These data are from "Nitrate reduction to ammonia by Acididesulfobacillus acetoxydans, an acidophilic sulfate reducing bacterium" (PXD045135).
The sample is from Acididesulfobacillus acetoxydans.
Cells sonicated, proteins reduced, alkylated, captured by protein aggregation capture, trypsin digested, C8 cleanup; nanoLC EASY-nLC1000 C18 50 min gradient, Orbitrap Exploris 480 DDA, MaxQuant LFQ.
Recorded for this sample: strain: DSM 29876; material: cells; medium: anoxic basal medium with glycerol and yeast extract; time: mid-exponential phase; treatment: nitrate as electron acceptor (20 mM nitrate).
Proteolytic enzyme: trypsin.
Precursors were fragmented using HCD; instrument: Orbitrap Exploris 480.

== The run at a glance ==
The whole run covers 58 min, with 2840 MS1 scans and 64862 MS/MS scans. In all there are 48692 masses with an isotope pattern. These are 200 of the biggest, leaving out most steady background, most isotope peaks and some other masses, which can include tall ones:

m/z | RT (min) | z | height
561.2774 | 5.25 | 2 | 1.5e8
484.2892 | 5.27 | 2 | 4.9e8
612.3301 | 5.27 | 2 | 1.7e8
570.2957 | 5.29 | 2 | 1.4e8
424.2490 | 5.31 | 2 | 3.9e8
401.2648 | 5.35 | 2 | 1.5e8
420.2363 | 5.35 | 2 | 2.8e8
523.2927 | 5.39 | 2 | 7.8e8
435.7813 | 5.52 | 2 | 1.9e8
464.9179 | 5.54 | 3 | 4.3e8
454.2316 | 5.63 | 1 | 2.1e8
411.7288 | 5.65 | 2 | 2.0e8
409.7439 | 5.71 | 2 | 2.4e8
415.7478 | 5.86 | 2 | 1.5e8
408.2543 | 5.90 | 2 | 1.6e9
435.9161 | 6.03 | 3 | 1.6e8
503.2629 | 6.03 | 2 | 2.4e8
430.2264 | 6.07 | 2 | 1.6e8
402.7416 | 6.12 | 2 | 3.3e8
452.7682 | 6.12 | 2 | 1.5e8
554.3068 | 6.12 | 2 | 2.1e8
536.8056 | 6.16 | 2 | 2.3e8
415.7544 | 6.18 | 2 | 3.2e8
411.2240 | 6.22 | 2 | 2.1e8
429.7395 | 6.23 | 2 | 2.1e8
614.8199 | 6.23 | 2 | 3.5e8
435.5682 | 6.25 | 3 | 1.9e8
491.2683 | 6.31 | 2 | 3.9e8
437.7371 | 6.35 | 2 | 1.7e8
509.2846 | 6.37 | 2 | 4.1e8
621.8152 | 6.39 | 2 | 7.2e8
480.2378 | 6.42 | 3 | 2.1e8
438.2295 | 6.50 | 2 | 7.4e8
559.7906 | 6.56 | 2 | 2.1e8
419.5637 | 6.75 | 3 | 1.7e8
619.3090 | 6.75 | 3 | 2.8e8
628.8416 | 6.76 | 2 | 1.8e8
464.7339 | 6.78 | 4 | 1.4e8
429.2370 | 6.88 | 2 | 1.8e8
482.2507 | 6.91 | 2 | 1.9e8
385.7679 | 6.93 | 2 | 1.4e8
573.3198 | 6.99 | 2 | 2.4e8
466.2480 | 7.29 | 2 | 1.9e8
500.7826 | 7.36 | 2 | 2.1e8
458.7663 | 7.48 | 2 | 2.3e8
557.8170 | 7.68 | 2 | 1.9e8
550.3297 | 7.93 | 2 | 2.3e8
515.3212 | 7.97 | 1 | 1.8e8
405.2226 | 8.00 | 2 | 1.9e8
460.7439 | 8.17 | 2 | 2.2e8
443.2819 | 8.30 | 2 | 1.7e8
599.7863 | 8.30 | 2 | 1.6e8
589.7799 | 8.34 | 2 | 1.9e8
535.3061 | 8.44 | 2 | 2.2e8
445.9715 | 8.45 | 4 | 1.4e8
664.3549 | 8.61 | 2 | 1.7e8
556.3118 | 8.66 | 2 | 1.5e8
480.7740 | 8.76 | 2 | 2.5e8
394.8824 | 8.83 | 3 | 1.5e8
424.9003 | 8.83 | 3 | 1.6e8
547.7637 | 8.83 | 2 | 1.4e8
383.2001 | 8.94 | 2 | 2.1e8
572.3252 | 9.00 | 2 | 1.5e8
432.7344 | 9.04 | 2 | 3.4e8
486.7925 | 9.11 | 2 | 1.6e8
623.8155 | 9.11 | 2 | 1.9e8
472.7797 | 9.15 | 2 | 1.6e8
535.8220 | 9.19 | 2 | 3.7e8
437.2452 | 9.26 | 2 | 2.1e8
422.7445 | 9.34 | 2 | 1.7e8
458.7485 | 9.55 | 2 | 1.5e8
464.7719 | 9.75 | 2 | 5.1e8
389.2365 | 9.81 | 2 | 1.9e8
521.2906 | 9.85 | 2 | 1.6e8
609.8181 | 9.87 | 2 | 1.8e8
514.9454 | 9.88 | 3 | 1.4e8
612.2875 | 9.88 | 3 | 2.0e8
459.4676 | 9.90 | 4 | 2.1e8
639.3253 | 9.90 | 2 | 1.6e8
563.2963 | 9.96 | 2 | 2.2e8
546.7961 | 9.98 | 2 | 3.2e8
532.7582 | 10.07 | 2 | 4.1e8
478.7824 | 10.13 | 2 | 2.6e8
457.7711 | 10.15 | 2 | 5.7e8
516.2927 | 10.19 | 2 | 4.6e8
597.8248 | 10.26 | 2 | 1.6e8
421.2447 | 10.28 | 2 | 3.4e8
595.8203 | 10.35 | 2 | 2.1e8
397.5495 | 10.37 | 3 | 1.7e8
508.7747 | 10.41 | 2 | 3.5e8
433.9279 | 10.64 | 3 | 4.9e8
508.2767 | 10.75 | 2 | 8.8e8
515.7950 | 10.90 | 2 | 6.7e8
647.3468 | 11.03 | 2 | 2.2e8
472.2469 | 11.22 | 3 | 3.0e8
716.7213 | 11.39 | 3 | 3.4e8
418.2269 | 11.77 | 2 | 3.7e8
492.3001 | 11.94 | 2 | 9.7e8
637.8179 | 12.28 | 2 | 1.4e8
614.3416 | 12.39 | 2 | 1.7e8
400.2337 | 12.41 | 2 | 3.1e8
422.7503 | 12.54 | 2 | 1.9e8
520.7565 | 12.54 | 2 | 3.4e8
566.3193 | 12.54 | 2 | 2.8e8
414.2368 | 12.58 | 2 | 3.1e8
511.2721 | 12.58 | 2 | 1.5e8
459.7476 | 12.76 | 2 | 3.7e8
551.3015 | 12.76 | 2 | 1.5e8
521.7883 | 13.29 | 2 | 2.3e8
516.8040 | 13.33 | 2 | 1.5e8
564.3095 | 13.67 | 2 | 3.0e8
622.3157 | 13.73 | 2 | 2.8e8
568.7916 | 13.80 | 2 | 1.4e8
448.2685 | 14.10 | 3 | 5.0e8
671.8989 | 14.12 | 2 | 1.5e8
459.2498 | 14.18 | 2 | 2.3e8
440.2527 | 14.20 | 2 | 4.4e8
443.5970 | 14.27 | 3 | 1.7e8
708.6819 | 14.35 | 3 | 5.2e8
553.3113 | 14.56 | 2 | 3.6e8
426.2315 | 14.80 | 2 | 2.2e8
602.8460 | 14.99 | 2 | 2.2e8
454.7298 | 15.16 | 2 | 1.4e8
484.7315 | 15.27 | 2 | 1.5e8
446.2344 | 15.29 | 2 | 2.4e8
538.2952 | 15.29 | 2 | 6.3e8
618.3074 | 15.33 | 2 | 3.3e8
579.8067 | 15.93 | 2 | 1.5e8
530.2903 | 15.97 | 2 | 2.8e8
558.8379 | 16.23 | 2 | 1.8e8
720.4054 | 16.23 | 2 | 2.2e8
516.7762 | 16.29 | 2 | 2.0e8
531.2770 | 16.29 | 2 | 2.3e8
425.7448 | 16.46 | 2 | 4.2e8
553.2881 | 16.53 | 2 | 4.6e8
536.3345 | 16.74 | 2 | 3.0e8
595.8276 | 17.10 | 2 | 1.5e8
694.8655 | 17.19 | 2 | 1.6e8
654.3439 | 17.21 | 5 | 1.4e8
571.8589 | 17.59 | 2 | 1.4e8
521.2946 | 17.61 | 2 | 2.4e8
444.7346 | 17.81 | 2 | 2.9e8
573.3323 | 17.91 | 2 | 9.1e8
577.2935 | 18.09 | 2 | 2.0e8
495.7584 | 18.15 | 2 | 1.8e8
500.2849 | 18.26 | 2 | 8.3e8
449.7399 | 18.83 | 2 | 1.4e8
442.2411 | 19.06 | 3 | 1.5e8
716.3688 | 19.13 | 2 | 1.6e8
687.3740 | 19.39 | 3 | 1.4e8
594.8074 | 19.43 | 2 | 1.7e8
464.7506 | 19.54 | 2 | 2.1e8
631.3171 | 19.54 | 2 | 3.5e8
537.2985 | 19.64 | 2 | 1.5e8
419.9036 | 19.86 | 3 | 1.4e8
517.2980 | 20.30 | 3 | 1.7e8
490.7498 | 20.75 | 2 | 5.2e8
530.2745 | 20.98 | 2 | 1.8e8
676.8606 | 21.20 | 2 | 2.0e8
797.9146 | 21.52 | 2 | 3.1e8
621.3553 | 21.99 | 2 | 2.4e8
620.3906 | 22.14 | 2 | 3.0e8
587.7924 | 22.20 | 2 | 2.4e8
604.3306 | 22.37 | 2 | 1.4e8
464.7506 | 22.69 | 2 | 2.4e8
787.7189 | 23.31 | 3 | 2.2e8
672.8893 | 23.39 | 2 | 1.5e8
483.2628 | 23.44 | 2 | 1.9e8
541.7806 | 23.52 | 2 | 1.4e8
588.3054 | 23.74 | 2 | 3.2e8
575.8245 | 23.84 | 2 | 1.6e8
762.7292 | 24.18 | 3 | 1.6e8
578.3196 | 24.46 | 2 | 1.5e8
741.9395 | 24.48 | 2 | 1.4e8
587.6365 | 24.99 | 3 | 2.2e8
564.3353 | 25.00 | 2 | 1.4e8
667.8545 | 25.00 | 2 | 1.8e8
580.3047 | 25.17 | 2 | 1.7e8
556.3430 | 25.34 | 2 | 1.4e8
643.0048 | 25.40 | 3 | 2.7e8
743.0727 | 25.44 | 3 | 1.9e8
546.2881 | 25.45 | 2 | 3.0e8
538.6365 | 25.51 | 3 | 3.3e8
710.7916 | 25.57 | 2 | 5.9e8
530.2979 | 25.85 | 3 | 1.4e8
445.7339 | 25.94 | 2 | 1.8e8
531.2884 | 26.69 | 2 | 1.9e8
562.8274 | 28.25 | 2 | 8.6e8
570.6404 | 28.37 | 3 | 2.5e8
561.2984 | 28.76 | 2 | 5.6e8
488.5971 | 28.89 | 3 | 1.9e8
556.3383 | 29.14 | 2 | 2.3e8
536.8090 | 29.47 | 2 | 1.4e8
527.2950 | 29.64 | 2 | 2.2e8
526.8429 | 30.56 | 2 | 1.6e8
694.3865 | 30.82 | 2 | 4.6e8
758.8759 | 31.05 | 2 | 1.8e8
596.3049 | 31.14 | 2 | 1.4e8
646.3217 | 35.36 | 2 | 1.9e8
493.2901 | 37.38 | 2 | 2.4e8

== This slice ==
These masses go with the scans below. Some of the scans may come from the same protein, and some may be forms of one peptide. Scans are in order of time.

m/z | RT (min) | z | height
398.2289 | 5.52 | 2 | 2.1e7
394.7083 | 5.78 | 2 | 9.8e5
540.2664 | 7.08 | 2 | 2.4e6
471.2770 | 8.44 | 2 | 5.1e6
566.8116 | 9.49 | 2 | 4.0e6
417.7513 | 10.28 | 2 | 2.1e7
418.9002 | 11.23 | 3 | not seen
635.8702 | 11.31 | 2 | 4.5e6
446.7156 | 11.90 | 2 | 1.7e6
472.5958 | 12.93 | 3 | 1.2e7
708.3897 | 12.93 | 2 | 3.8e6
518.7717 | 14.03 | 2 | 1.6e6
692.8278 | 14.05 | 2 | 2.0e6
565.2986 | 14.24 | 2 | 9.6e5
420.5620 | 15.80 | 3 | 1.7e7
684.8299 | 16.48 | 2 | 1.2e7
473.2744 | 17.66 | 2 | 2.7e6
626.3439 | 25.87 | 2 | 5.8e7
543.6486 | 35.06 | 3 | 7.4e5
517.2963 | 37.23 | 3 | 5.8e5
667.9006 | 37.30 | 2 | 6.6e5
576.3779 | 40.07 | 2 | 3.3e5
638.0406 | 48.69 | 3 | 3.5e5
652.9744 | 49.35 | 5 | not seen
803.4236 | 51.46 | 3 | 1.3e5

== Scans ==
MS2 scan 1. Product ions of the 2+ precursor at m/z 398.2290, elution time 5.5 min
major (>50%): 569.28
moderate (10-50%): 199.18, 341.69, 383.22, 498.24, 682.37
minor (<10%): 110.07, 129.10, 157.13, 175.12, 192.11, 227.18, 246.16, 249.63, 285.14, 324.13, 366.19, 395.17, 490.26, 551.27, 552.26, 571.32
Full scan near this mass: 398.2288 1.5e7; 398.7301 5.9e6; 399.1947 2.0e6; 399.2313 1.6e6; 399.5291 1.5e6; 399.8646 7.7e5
Peak assignments:
m/z 110.07: Imm-H
m/z 175.12: y1
m/z 199.18: a2
m/z 227.18: b2
m/z 246.16: y2
m/z 249.63: y4++
m/z 285.14: y5++
m/z 324.13: int. ADH
m/z 341.69: y6++
m/z 366.19: y3-NH3
m/z 383.22: y3
m/z 395.17: int. ADHA
m/z 498.24: y4
m/z 551.27: y5-H2O
m/z 552.26: y5-NH3
m/z 569.28: y5
m/z 682.37: y6
Best match: LIADHAR - 99%
From: Nitrogen regulatory protein P-II (DEACI_2355, A0A8S0W3H4)

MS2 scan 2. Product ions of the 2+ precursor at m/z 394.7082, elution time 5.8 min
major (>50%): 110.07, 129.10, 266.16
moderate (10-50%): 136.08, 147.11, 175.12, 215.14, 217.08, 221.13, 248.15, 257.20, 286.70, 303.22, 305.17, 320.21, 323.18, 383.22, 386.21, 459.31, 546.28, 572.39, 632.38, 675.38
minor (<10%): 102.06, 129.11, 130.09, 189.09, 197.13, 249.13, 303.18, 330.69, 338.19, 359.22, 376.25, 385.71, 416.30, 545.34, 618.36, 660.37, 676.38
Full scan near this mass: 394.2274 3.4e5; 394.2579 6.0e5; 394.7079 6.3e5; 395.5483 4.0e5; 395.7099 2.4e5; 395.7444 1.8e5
Peak assignments: -
Best match: not identified

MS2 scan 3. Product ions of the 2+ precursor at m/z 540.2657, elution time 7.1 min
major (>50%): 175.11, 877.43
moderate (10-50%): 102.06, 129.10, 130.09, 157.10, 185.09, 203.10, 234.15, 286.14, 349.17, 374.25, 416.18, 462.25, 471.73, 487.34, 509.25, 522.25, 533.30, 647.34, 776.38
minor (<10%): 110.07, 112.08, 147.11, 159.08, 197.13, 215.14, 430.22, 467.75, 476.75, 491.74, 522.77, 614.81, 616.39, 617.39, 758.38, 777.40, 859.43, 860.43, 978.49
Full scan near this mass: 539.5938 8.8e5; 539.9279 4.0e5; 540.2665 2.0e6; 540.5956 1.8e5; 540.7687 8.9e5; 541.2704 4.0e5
Peak assignments:
m/z 102.06: Imm-E
m/z 129.10: y1-H2O
m/z 130.09: y1-NH3
m/z 147.11: y1
m/z 175.11: a2
m/z 185.09: b2-H2O
m/z 203.10: b2
m/z 234.15: y2
m/z 286.14: b3-H2O
m/z 349.17: y3
m/z 416.18: int. TENA
m/z 430.22: y8-H2O++
m/z 462.25: y4
m/z 533.30: y5
m/z 647.34: y6
m/z 758.38: y7-H2O
m/z 776.38: y7
m/z 859.43: y8-H2O
m/z 877.43: y8
Best match: TTTENALDSK - 99%
From: DUF218 domain containing protein (DEACI_0040, A0A8S0XD39)

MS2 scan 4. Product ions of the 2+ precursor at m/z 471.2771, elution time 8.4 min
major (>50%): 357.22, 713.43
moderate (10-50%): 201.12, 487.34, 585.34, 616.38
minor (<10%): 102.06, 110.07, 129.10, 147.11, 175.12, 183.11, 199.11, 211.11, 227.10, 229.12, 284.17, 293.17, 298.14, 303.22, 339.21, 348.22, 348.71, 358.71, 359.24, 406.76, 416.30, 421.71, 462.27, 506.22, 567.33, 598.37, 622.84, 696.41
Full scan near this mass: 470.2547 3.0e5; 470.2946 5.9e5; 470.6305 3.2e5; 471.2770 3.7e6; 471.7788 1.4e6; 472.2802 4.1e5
Peak assignments:
m/z 129.10: y1-H2O
m/z 147.11: y1
m/z 201.12: a2
m/z 211.11: b2-H2O
m/z 229.12: b2
m/z 303.22: y2
m/z 348.22: y6-H2O++
m/z 348.71: y6-NH3++
m/z 357.22: y6++
m/z 462.27: precursor-H2O++
m/z 567.33: int. PDVVR
m/z 598.37: y5-H2O
m/z 616.38: y5
m/z 696.41: y6-NH3
m/z 713.43: y6
Best match: DLPDVVRK - 98%
From: DNA polymerase III PolC-type (polC, A0A8S0VY32)

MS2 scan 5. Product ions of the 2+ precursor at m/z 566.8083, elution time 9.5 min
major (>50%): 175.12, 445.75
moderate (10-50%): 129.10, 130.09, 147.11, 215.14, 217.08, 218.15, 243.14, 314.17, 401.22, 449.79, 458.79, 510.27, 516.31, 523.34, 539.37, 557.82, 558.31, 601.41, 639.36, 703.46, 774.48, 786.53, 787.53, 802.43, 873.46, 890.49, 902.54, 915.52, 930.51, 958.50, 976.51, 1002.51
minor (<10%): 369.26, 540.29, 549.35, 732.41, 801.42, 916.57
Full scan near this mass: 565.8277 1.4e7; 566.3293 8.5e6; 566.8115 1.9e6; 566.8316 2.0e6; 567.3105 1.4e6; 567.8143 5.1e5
Peak assignments:
m/z 175.12: y1
m/z 215.14: a2
m/z 243.14: b2
m/z 314.17: b3
m/z 401.22: y3
m/z 445.75: y7++
m/z 510.27: y8++
m/z 540.29: y4-NH3
m/z 639.36: y5-NH3
m/z 732.41: b6
m/z 802.43: y6-NH3
m/z 873.46: y7-NH3
m/z 890.49: y7
m/z 930.51: a8
m/z 958.50: b8
m/z 1002.51: y8-NH3
Best match: IEAYVRPER - 90%
From: Nitrogen regulatory protein P-II (DEACI_2355, A0A8S0W3H4)

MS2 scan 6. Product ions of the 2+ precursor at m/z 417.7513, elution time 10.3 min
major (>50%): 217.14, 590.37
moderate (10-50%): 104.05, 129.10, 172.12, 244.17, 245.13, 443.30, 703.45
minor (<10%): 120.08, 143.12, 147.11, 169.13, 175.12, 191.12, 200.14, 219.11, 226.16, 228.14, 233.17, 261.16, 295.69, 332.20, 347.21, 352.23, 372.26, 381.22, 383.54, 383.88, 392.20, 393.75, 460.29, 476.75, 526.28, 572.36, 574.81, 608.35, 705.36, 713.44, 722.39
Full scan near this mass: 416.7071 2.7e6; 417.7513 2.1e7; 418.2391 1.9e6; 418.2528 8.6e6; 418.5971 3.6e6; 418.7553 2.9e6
Peak assignments:
m/z 104.05: Imm-M
m/z 120.08: Imm-F
m/z 129.10: y1-H2O
m/z 147.11: y1
m/z 191.12: int. FA-CO
m/z 200.14: int. AK
m/z 217.14: a2
m/z 219.11: int. FA
m/z 226.16: y2-H2O
m/z 233.17: int. IF-CO
m/z 244.17: y2
m/z 245.13: b2
m/z 261.16: int. IF
m/z 295.69: y5++
m/z 332.20: int. IFA
m/z 347.21: int. FAK
m/z 352.23: y6++
m/z 372.26: y3
m/z 392.20: b3
m/z 443.30: y4
m/z 460.29: int. IFAK
m/z 590.37: y5
m/z 703.45: y6
Best match: MIFAKPK - 99%
From: PIN domain protein (DEACI_0696, A0A8S0XV71)

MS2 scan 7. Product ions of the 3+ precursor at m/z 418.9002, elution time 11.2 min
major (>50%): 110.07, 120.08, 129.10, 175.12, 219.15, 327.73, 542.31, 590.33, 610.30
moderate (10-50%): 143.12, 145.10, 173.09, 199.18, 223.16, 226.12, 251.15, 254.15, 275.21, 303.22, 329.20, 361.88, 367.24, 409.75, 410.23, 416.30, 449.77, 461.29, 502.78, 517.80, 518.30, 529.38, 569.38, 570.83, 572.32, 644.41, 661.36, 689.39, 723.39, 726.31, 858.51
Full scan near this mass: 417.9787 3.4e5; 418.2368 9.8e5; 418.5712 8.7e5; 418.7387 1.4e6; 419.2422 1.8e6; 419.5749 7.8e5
Peak assignments:
m/z 110.07: Imm-H
m/z 175.12: y1
m/z 223.16: a2
m/z 251.15: b2
m/z 303.22: y2
m/z 409.75: y7++
m/z 416.30: y3
m/z 502.78: y9++
m/z 529.38: y4
m/z 644.41: y5
m/z 726.31: b7
Best match: HIADSSDLLKR - 99%
From: PIN domain protein (DEACI_0696, A0A8S0XV71)

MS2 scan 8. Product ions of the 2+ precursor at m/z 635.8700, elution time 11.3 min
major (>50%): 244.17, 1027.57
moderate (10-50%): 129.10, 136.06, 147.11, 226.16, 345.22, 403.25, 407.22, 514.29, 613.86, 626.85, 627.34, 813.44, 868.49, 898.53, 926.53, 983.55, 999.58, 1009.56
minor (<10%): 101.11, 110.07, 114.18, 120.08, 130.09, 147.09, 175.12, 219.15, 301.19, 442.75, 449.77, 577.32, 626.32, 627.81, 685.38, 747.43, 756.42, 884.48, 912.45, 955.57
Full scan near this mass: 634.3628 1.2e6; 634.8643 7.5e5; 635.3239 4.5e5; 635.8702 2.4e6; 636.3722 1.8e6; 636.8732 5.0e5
Peak assignments:
m/z 101.11: Imm-K
m/z 120.08: Imm-F
m/z 129.10: y1-H2O
m/z 130.09: y1-NH3
m/z 147.11: y1
m/z 219.15: a2
m/z 226.16: y2-H2O
m/z 244.17: y2
m/z 345.22: y3
m/z 403.25: b3
m/z 407.22: b8++
m/z 514.29: b10++
m/z 685.38: b6
m/z 756.42: b7
m/z 813.44: b8
m/z 868.49: y9
m/z 898.53: a9
m/z 926.53: b9
m/z 999.58: a10
m/z 1009.56: b10-H2O
m/z 1027.57: b10
Best match: VFRPGQAGITPK - 99%
From: Flagellar protein FliL (DEACI_0264, A0A8S0WHW7)

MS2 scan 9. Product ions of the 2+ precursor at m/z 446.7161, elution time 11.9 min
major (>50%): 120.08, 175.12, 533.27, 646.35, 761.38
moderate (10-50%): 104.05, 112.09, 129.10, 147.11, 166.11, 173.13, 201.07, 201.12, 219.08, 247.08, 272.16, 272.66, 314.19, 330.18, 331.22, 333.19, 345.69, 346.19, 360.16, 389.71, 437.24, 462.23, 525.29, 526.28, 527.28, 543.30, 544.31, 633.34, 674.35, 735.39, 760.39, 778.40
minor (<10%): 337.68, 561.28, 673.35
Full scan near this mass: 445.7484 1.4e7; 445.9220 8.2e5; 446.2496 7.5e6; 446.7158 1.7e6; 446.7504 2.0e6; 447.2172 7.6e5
Peak assignments:
m/z 104.05: Imm-M
m/z 112.09: Imm-R-NH3
m/z 175.12: y1
m/z 219.08: a2
m/z 247.08: b2
m/z 333.19: y3
m/z 360.16: b3
m/z 462.23: y4
m/z 533.27: y5
m/z 646.35: y6
m/z 761.38: y7
Best match: MDLAEASR - 99%
From: Glutamate 5-kinase (proB, A0A8S0WYT8)

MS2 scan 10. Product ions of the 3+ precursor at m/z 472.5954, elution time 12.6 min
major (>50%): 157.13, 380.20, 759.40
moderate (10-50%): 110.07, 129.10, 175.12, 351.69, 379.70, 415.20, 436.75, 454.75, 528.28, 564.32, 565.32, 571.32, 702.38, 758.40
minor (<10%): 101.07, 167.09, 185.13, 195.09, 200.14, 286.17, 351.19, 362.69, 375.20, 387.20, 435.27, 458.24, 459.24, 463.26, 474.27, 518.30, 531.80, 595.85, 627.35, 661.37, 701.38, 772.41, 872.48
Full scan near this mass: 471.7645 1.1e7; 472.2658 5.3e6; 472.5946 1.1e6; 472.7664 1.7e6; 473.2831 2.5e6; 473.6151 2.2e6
Peak assignments:
m/z 101.07: Imm-Q
m/z 110.07: Imm-H
m/z 129.10: y1-H2O
m/z 387.20: a3
m/z 415.20: b3
m/z 528.28: b4
m/z 627.35: b5
m/z 661.37: y5
m/z 772.41: y6-NH3
Best match: REEIVQTYHLK - 90%
From: Major facilitator super MFS 1 (DEACI_1354, A0A8S0WX38)

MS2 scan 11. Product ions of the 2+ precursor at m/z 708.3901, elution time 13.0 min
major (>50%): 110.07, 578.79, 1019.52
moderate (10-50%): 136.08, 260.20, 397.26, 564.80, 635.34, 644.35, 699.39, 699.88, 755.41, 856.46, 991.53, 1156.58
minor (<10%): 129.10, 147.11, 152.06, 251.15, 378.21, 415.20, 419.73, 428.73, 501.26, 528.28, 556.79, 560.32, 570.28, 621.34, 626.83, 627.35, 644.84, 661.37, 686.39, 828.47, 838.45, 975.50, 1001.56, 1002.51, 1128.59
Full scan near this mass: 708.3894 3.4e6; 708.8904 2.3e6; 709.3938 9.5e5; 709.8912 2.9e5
The same neutral mass as scan 10, in a different charge state and at about the same time. The peaks in common include that scan's b3, b4, b5 and y5.
Peak assignments:
m/z 110.07: Imm-H
m/z 129.10: y1-H2O
m/z 136.08: Imm-Y
m/z 147.11: y1
m/z 251.15: int. HL
m/z 260.20: y2
m/z 378.21: b6++
m/z 397.26: y3
m/z 415.20: b3
m/z 419.73: b7-H2O++
m/z 428.73: b7++
m/z 501.26: b8-H2O++
m/z 528.28: b4
m/z 560.32: y4
m/z 570.28: b9-NH3++
m/z 578.79: b9++
m/z 621.34: y10-H2O++
m/z 626.83: b10-NH3++
m/z 627.35: b5
m/z 635.34: b10++
m/z 644.35: y5-NH3
m/z 661.37: y5
m/z 699.39: precursor-H2O++
m/z 699.88: precursor-NH3++
m/z 755.41: b6
m/z 828.47: a7
m/z 838.45: b7-H2O
m/z 856.46: b7
m/z 991.53: a8
m/z 1002.51: b8-NH3
m/z 1019.52: b8
m/z 1128.59: a9
m/z 1156.58: b9
Best match: REEIVQTYHLK - 99%
From: Major facilitator super MFS 1 (DEACI_1354, A0A8S0WX38)

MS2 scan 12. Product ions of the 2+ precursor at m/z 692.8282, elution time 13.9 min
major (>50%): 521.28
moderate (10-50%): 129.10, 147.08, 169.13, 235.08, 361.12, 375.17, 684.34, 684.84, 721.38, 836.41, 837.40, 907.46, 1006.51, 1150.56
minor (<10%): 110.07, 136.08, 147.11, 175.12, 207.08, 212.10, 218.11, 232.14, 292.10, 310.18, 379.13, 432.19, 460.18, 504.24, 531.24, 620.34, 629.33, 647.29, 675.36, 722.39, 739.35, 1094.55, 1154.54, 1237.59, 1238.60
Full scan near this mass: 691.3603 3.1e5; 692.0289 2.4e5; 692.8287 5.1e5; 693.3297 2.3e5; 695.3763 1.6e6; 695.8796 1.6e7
Peak assignments:
m/z 129.10: y1-H2O
m/z 136.08: Imm-Y
m/z 147.11: y1
m/z 207.08: a2
m/z 212.10: int. PN
m/z 235.08: b2
m/z 292.10: b3
m/z 310.18: y2
m/z 361.12: b4-H2O
m/z 375.17: int. PNY
m/z 379.13: b4
m/z 460.18: b5-H2O
m/z 504.24: y4-NH3
m/z 521.28: y4
m/z 620.34: y5
m/z 721.38: y6
m/z 836.41: y7
m/z 907.46: y8
m/z 1006.51: y9
m/z 1150.56: y11
m/z 1237.59: y12
Best match: M[Oxidation]SGSVADTVPNYK - 99%
From: PIN domain protein (DEACI_0696, A0A8S0XV71)

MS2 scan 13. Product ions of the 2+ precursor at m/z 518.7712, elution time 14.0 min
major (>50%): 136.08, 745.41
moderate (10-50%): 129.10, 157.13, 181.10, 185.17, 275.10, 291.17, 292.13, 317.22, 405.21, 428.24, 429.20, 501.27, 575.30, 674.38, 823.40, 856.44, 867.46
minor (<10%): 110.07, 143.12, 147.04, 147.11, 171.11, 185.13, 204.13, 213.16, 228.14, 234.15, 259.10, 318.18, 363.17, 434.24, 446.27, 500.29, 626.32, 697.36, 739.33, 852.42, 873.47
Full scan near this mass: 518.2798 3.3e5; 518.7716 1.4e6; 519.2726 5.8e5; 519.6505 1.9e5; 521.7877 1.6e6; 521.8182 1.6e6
Peak assignments:
m/z 129.10: y1-H2O
m/z 136.08: Imm-Y
m/z 147.11: y1
m/z 204.13: y2
m/z 259.10: int. EE
m/z 275.10: b2-NH3
m/z 292.13: b2
m/z 317.22: y3
m/z 363.17: b3
m/z 428.24: y8-H2O++
m/z 429.20: int. AVEE
m/z 446.27: y4
m/z 575.30: y5
m/z 674.38: y6
m/z 745.41: y7
m/z 856.44: y8-NH3
m/z 873.47: y8
Best match: YQAVEELGK - 99%
From: CobQ/CobB/MinD/ParA nucleotide binding domain protein (DEACI_1027, A0A8S0WM81)
Probably co-isolated: AVGLAHAGWR [z=2] - b2 171.11, b3 228.14, y5 626.32, y6 697.36, y8 867.46

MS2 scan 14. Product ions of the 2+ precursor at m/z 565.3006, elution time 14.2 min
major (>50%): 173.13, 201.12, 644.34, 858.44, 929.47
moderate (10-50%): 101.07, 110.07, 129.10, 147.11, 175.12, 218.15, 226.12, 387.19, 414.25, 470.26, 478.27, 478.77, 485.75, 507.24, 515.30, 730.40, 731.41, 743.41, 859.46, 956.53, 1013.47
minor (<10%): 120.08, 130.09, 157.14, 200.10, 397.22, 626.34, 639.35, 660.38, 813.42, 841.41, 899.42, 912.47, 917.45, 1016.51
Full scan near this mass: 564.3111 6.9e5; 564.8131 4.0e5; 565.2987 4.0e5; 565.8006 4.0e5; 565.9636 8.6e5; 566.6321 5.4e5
Peak assignments:
m/z 173.13: a2
m/z 175.12: y1
m/z 201.12: b2
m/z 387.19: b4
m/z 397.22: y4-NH3
m/z 414.25: y4
m/z 515.30: y5
m/z 626.34: y6-H2O
m/z 644.34: y6
m/z 743.41: y7
m/z 841.41: y8-NH3
m/z 858.44: y8
m/z 929.47: y9
Best match: SLADVETPAAR - 99%
From: Flagellar protein FliL (DEACI_0264, A0A8S0WHW7)

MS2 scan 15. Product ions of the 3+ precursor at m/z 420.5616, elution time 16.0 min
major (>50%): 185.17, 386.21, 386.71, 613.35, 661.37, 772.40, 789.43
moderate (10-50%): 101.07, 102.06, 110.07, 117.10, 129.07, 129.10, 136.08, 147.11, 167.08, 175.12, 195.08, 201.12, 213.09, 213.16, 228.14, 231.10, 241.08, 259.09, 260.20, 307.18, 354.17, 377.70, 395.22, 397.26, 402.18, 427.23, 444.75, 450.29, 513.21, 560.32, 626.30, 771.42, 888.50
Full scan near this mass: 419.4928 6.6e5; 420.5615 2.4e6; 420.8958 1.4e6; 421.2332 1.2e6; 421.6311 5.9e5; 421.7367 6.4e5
Relative to scan 11, this peptide measures about 156.10 Da lighter. Shared peaks include scan 11's y1, y2, y3, y4 and y5. Shifted by that mass: scan 11's b3 to 259.09 (b2 here).
Peak assignments:
m/z 101.07: Imm-Q
m/z 102.06: a1
m/z 110.07: Imm-H
m/z 129.10: y1-H2O
m/z 136.08: Imm-Y
m/z 147.11: y1
m/z 185.17: int. IV-CO
m/z 213.16: int. IV
m/z 228.14: int. VQ
m/z 231.10: a2
m/z 241.08: b2-H2O
m/z 259.09: b2
m/z 260.20: y2
m/z 354.17: b3-H2O
m/z 386.21: y6-H2O++
m/z 386.71: y6-NH3++
m/z 395.22: y6++
m/z 397.26: y3
m/z 402.18: int. TYH
m/z 444.75: y7++
m/z 560.32: y4
m/z 661.37: y5
m/z 771.42: y6-H2O
m/z 772.40: y6-NH3
m/z 789.43: y6
m/z 888.50: y7
Best match: EEIVQTYHLK - 99%
From: Major facilitator super MFS 1 (DEACI_1354, A0A8S0WX38)

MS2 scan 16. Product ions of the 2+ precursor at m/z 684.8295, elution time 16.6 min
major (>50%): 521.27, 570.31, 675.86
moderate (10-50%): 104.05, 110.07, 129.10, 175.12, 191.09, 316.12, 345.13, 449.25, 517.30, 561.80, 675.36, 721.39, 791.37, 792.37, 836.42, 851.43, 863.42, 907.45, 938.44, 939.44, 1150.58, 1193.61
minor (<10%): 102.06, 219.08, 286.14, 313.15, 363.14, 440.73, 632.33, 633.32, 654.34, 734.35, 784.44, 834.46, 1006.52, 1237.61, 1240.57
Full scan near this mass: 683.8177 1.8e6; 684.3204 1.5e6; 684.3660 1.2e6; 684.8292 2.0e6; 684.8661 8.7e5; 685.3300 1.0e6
Against scan 12, the neutral mass is about 16.00 Da lighter. Shared peaks include that scan's y4, y6, y7, y8, y9, y11 and y12. Moved by the same mass: that scan's b2 to 219.08, b4 to 363.14.
Peak assignments:
m/z 104.05: Imm-M
m/z 129.10: y1-H2O
m/z 191.09: a2
m/z 219.08: b2
m/z 286.14: int. VAD
m/z 345.13: b4-H2O
m/z 363.14: b4
m/z 521.27: y4
m/z 721.39: y6
m/z 836.42: y7
m/z 907.45: y8
m/z 1006.52: y9
m/z 1150.58: y11
m/z 1237.61: y12
Best match: MSGSVADTVPNYK - 99%
From: PIN domain protein (DEACI_0696, A0A8S0XV71)
Probably co-isolated: EGEIFGGTGTGEGR [z=2] - y1 175.12, b3 316.12, y8 734.35, y9 791.37, y10 938.44

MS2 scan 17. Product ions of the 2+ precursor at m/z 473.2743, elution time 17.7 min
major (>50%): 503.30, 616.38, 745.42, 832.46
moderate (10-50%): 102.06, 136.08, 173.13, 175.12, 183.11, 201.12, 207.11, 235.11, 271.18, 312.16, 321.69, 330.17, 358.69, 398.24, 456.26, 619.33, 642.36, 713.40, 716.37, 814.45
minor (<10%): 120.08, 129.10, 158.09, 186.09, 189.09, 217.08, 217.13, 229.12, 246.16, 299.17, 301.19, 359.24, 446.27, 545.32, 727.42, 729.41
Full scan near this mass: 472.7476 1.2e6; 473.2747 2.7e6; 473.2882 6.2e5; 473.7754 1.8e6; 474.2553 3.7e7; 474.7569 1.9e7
Peak assignments:
m/z 102.06: Imm-E
m/z 158.09: y1-NH3
m/z 173.13: a2
m/z 175.12: y1
m/z 183.11: b2-H2O
m/z 189.09: int. SE-CO
m/z 201.12: b2
m/z 217.08: int. SE
m/z 246.16: y2
m/z 312.16: b3-H2O
m/z 330.17: b3
m/z 359.24: y3
m/z 446.27: y4
m/z 503.30: y5
m/z 616.38: y6
m/z 727.42: y7-H2O
m/z 745.42: y7
m/z 814.45: y8-H2O
m/z 832.46: y8
Best match: ISELGSLAR - 99%
From: Glutamate 5-kinase (proB, A0A8S0WYT8)
Probably co-isolated: AYAPFPGPK [z=2] - b2 235.11, y3 301.19, y4 398.24, y6 642.36, y7 713.40

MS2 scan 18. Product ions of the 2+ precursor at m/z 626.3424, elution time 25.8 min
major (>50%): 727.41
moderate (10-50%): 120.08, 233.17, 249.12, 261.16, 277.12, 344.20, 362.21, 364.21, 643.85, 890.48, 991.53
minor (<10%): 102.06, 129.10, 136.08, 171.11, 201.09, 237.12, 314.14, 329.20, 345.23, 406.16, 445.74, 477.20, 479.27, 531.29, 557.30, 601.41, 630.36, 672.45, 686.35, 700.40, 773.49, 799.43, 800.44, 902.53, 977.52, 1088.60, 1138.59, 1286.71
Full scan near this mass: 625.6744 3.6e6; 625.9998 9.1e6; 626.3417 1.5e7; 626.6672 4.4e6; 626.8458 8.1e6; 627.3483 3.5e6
Peak assignments:
m/z 120.08: Imm-F
m/z 136.08: Imm-Y
m/z 171.11: int. VA
m/z 233.17: a2
m/z 249.12: int. FT
m/z 261.16: b2
m/z 344.20: b3-H2O
m/z 345.23: y3
m/z 362.21: b3
m/z 364.21: y7++
m/z 445.74: y8++
m/z 531.29: y5
m/z 630.36: y6
m/z 727.41: y7
m/z 890.48: y8
m/z 991.53: y9
m/z 1138.59: y10
Best match: IFTYPVADAVR - 99%
From: Nitrogen regulatory protein P-II (DEACI_2355, A0A8S0W3H4)
Probably co-isolated: AIHALVEDQVLEVEPGR [z=3] - y3 329.20, y5 557.30, y6 686.35, y7 799.43

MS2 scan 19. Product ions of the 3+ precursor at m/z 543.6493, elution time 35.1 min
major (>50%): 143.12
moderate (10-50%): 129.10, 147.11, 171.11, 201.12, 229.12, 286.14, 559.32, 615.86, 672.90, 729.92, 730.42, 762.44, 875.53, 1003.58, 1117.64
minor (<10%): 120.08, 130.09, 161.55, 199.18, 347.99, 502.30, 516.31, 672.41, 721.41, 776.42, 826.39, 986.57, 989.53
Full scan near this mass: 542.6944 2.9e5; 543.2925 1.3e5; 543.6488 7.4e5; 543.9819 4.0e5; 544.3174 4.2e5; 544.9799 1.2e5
Peak assignments:
m/z 129.10: y1-H2O
m/z 130.09: y1-NH3
m/z 143.12: a2
m/z 147.11: y1
m/z 171.11: b2
m/z 201.12: y4-NH3++
m/z 229.12: int. LD
m/z 286.14: b3
m/z 502.30: y9++
m/z 559.32: y10++
m/z 615.86: y11++
m/z 672.41: y12++
m/z 721.41: y13-NH3++
m/z 729.92: y13++
m/z 730.42: y13++ M+1
m/z 762.44: y7
m/z 875.53: y8
m/z 1003.58: y9
m/z 1117.64: y10
Best match: GLDILNQISKETGIK - 99%
From: PIN domain protein (DEACI_0696, A0A8S0XV71)

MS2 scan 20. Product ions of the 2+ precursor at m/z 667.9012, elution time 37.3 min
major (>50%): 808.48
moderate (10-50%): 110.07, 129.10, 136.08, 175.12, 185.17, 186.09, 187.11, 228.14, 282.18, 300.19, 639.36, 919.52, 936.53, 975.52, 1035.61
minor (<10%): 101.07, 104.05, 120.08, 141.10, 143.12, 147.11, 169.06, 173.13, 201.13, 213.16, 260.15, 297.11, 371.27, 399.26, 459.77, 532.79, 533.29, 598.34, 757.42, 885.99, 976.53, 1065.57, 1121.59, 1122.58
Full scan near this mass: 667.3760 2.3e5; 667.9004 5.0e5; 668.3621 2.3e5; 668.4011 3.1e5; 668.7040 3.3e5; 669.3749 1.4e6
Peak assignments:
m/z 101.07: Imm-Q
m/z 120.08: Imm-F
m/z 136.08: Imm-Y
m/z 173.13: int. SI-CO
m/z 175.12: y1
m/z 185.17: int. IV-CO
m/z 187.11: b2
m/z 201.13: int. SI
m/z 213.16: int. IV
m/z 228.14: int. VQ
m/z 282.18: b3-H2O
m/z 300.19: b3
m/z 371.27: a4
m/z 399.26: b4
m/z 598.34: y4
m/z 808.48: y6
m/z 919.52: y7-NH3
m/z 936.53: y7
m/z 1035.61: y8
Best match: VSIVQPIYLFR - 99%
From: DUF218 domain containing protein (DEACI_0040, A0A8S0XD39)

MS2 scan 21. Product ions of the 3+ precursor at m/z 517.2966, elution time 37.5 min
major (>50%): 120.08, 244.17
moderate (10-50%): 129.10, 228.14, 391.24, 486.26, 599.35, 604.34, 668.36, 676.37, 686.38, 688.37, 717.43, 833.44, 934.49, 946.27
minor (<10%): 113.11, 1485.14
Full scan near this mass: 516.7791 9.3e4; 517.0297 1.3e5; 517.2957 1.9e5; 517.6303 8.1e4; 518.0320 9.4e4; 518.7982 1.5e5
Peak assignments:
m/z 120.08: Imm-F
m/z 129.10: y1-H2O
m/z 228.14: int. LN
m/z 244.17: y2
m/z 391.24: y3
m/z 486.26: b4
m/z 599.35: b5
m/z 604.34: y5
m/z 668.36: b6-H2O
m/z 686.38: b6
m/z 717.43: y6
m/z 833.44: b7
m/z 934.49: y8-NH3
Best match: KEEVLSFLNVFPK - 99%
From: PIN domain protein (DEACI_0696, A0A8S0XV71)

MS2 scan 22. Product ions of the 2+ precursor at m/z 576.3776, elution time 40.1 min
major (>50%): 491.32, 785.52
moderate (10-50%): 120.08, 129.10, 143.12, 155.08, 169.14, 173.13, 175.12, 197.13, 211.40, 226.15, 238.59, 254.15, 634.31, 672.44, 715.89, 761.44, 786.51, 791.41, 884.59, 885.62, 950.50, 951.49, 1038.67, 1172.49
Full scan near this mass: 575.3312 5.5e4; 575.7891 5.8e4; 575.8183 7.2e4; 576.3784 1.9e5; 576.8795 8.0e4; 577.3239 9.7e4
Peak assignments:
m/z 129.10: y1-H2O
m/z 143.12: a2
m/z 254.15: int. GPV
m/z 491.32: y9++
m/z 672.44: y6
m/z 785.52: y7
m/z 884.59: y8
m/z 1038.67: y10
Best match: LGPVLDLLALK - 99%
From: DNA polymerase III PolC-type (polC, A0A8S0VY32)

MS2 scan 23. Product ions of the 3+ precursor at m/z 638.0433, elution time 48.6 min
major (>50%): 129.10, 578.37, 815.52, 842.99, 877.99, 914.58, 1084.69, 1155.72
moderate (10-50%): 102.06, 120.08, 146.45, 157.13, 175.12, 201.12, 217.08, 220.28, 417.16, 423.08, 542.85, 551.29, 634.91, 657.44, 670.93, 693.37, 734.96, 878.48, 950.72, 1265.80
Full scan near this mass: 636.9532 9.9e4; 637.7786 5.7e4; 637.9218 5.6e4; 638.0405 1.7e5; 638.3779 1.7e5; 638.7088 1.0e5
Peak assignments:
m/z 102.06: Imm-E
m/z 175.12: y1
m/z 201.12: int. IS
m/z 217.08: int. SE
m/z 417.16: int. SEEA
m/z 542.85: y11++
m/z 578.37: y12++
m/z 634.91: y13++
m/z 657.44: y6
m/z 815.52: y8
m/z 842.99: y17++
m/z 914.58: y9
m/z 1084.69: y11
m/z 1155.72: y12
Best match: GGISEEALAGIVSAIAGLKR - 90%
From: Glutamate 5-kinase (proB, A0A8S0WYT8)

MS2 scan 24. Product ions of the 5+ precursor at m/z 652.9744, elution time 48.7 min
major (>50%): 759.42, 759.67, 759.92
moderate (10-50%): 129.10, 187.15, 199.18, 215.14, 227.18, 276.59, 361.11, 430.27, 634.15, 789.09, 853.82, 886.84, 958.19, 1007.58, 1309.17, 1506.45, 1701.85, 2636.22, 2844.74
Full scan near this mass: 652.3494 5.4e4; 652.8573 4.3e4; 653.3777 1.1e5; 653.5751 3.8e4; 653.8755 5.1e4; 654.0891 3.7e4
Peak assignments: -
Best match: unassigned

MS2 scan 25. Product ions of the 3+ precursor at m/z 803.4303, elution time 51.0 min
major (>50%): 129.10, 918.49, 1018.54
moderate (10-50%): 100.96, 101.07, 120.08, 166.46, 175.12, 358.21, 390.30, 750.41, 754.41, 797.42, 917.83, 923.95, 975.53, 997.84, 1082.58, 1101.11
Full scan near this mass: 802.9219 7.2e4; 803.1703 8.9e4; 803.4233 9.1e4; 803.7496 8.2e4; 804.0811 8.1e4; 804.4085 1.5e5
Peak assignments: -
Best match: unidentified

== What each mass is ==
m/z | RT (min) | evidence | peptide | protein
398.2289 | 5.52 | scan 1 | LIADHAR | Nitrogen regulatory protein P-II (A0A8S0W3H4)
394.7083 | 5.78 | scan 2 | unknown | -
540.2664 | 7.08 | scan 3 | TTTENALDSK | DUF218 domain containing protein (A0A8S0XD39)
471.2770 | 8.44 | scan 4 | DLPDVVRK | polC
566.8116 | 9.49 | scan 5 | IEAYVRPER | Nitrogen regulatory protein P-II (A0A8S0W3H4)
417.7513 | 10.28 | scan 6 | MIFAKPK | PIN domain protein (A0A8S0XV71)
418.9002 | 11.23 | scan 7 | HIADSSDLLKR | PIN domain protein (A0A8S0XV71)
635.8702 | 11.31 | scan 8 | VFRPGQAGITPK | Flagellar protein FliL (A0A8S0WHW7)
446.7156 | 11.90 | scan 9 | MDLAEASR | proB
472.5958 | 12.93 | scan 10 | REEIVQTYHLK | Major facilitator super MFS 1 (A0A8S0WX38)
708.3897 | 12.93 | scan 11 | REEIVQTYHLK | Major facilitator super MFS 1 (A0A8S0WX38)
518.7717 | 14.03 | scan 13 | YQAVEELGK | CobQ/CobB/MinD/ParA nucleotide binding domain protein (A0A8S0WM81)
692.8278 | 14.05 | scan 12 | M[Oxidation]SGSVADTVPNYK | PIN domain protein (A0A8S0XV71)
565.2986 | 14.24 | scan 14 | SLADVETPAAR | Flagellar protein FliL (A0A8S0WHW7)
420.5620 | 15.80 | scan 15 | EEIVQTYHLK | Major facilitator super MFS 1 (A0A8S0WX38)
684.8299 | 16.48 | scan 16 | MSGSVADTVPNYK | PIN domain protein (A0A8S0XV71)
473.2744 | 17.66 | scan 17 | ISELGSLAR | proB
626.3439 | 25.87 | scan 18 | IFTYPVADAVR | Nitrogen regulatory protein P-II (A0A8S0W3H4)
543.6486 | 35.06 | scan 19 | GLDILNQISKETGIK | PIN domain protein (A0A8S0XV71)
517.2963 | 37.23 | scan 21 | KEEVLSFLNVFPK | PIN domain protein (A0A8S0XV71)
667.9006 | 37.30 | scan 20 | VSIVQPIYLFR | DUF218 domain containing protein (A0A8S0XD39)
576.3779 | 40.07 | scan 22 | LGPVLDLLALK | polC
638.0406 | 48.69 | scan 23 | GGISEEALAGIVSAIAGLKR | proB
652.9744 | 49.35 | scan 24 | unknown | -
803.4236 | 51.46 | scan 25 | unknown | -

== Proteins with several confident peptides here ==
- Scans 1, 5 and 18: 3 peptides of Nitrogen regulatory protein P-II (DEACI_2355, A0A8S0W3H4). These scans cover residues 4-12, 76-82 and 91-101 of its 112 residues.
- Scans 3 and 20: 2 peptides of DUF218 domain containing protein (DEACI_0040, A0A8S0XD39). These scans cover residues 161-170 and 213-223 of its 254 residues.
- Scans 4 and 22: 2 peptides of DNA polymerase III PolC-type (polC, A0A8S0VY32). These scans cover residues 24-34 and 627-634 of its 1226 residues.
- Scans 6, 7, 12, 16, 19 and 21: 5 peptides of PIN domain protein (DEACI_0696, A0A8S0XV71). These scans cover residues 138-150, 169-181, 218-228, 234-248 and 367-373 of its 393 residues.
- Scans 8 and 14: 2 peptides of Flagellar protein FliL (DEACI_0264, A0A8S0WHW7). These scans cover residues 30-41 and 98-108 of its 138 residues.
- Scans 9, 17 and 23: 3 peptides of Glutamate 5-kinase (proB, A0A8S0WYT8). These scans cover residues 22-41, 107-114 and 239-247 of its 381 residues.
- Scans 10, 11 and 15: 2 peptides of Major facilitator super MFS 1 (DEACI_1354, A0A8S0WX38). These scans cover residues 3-13 of its 433 residues.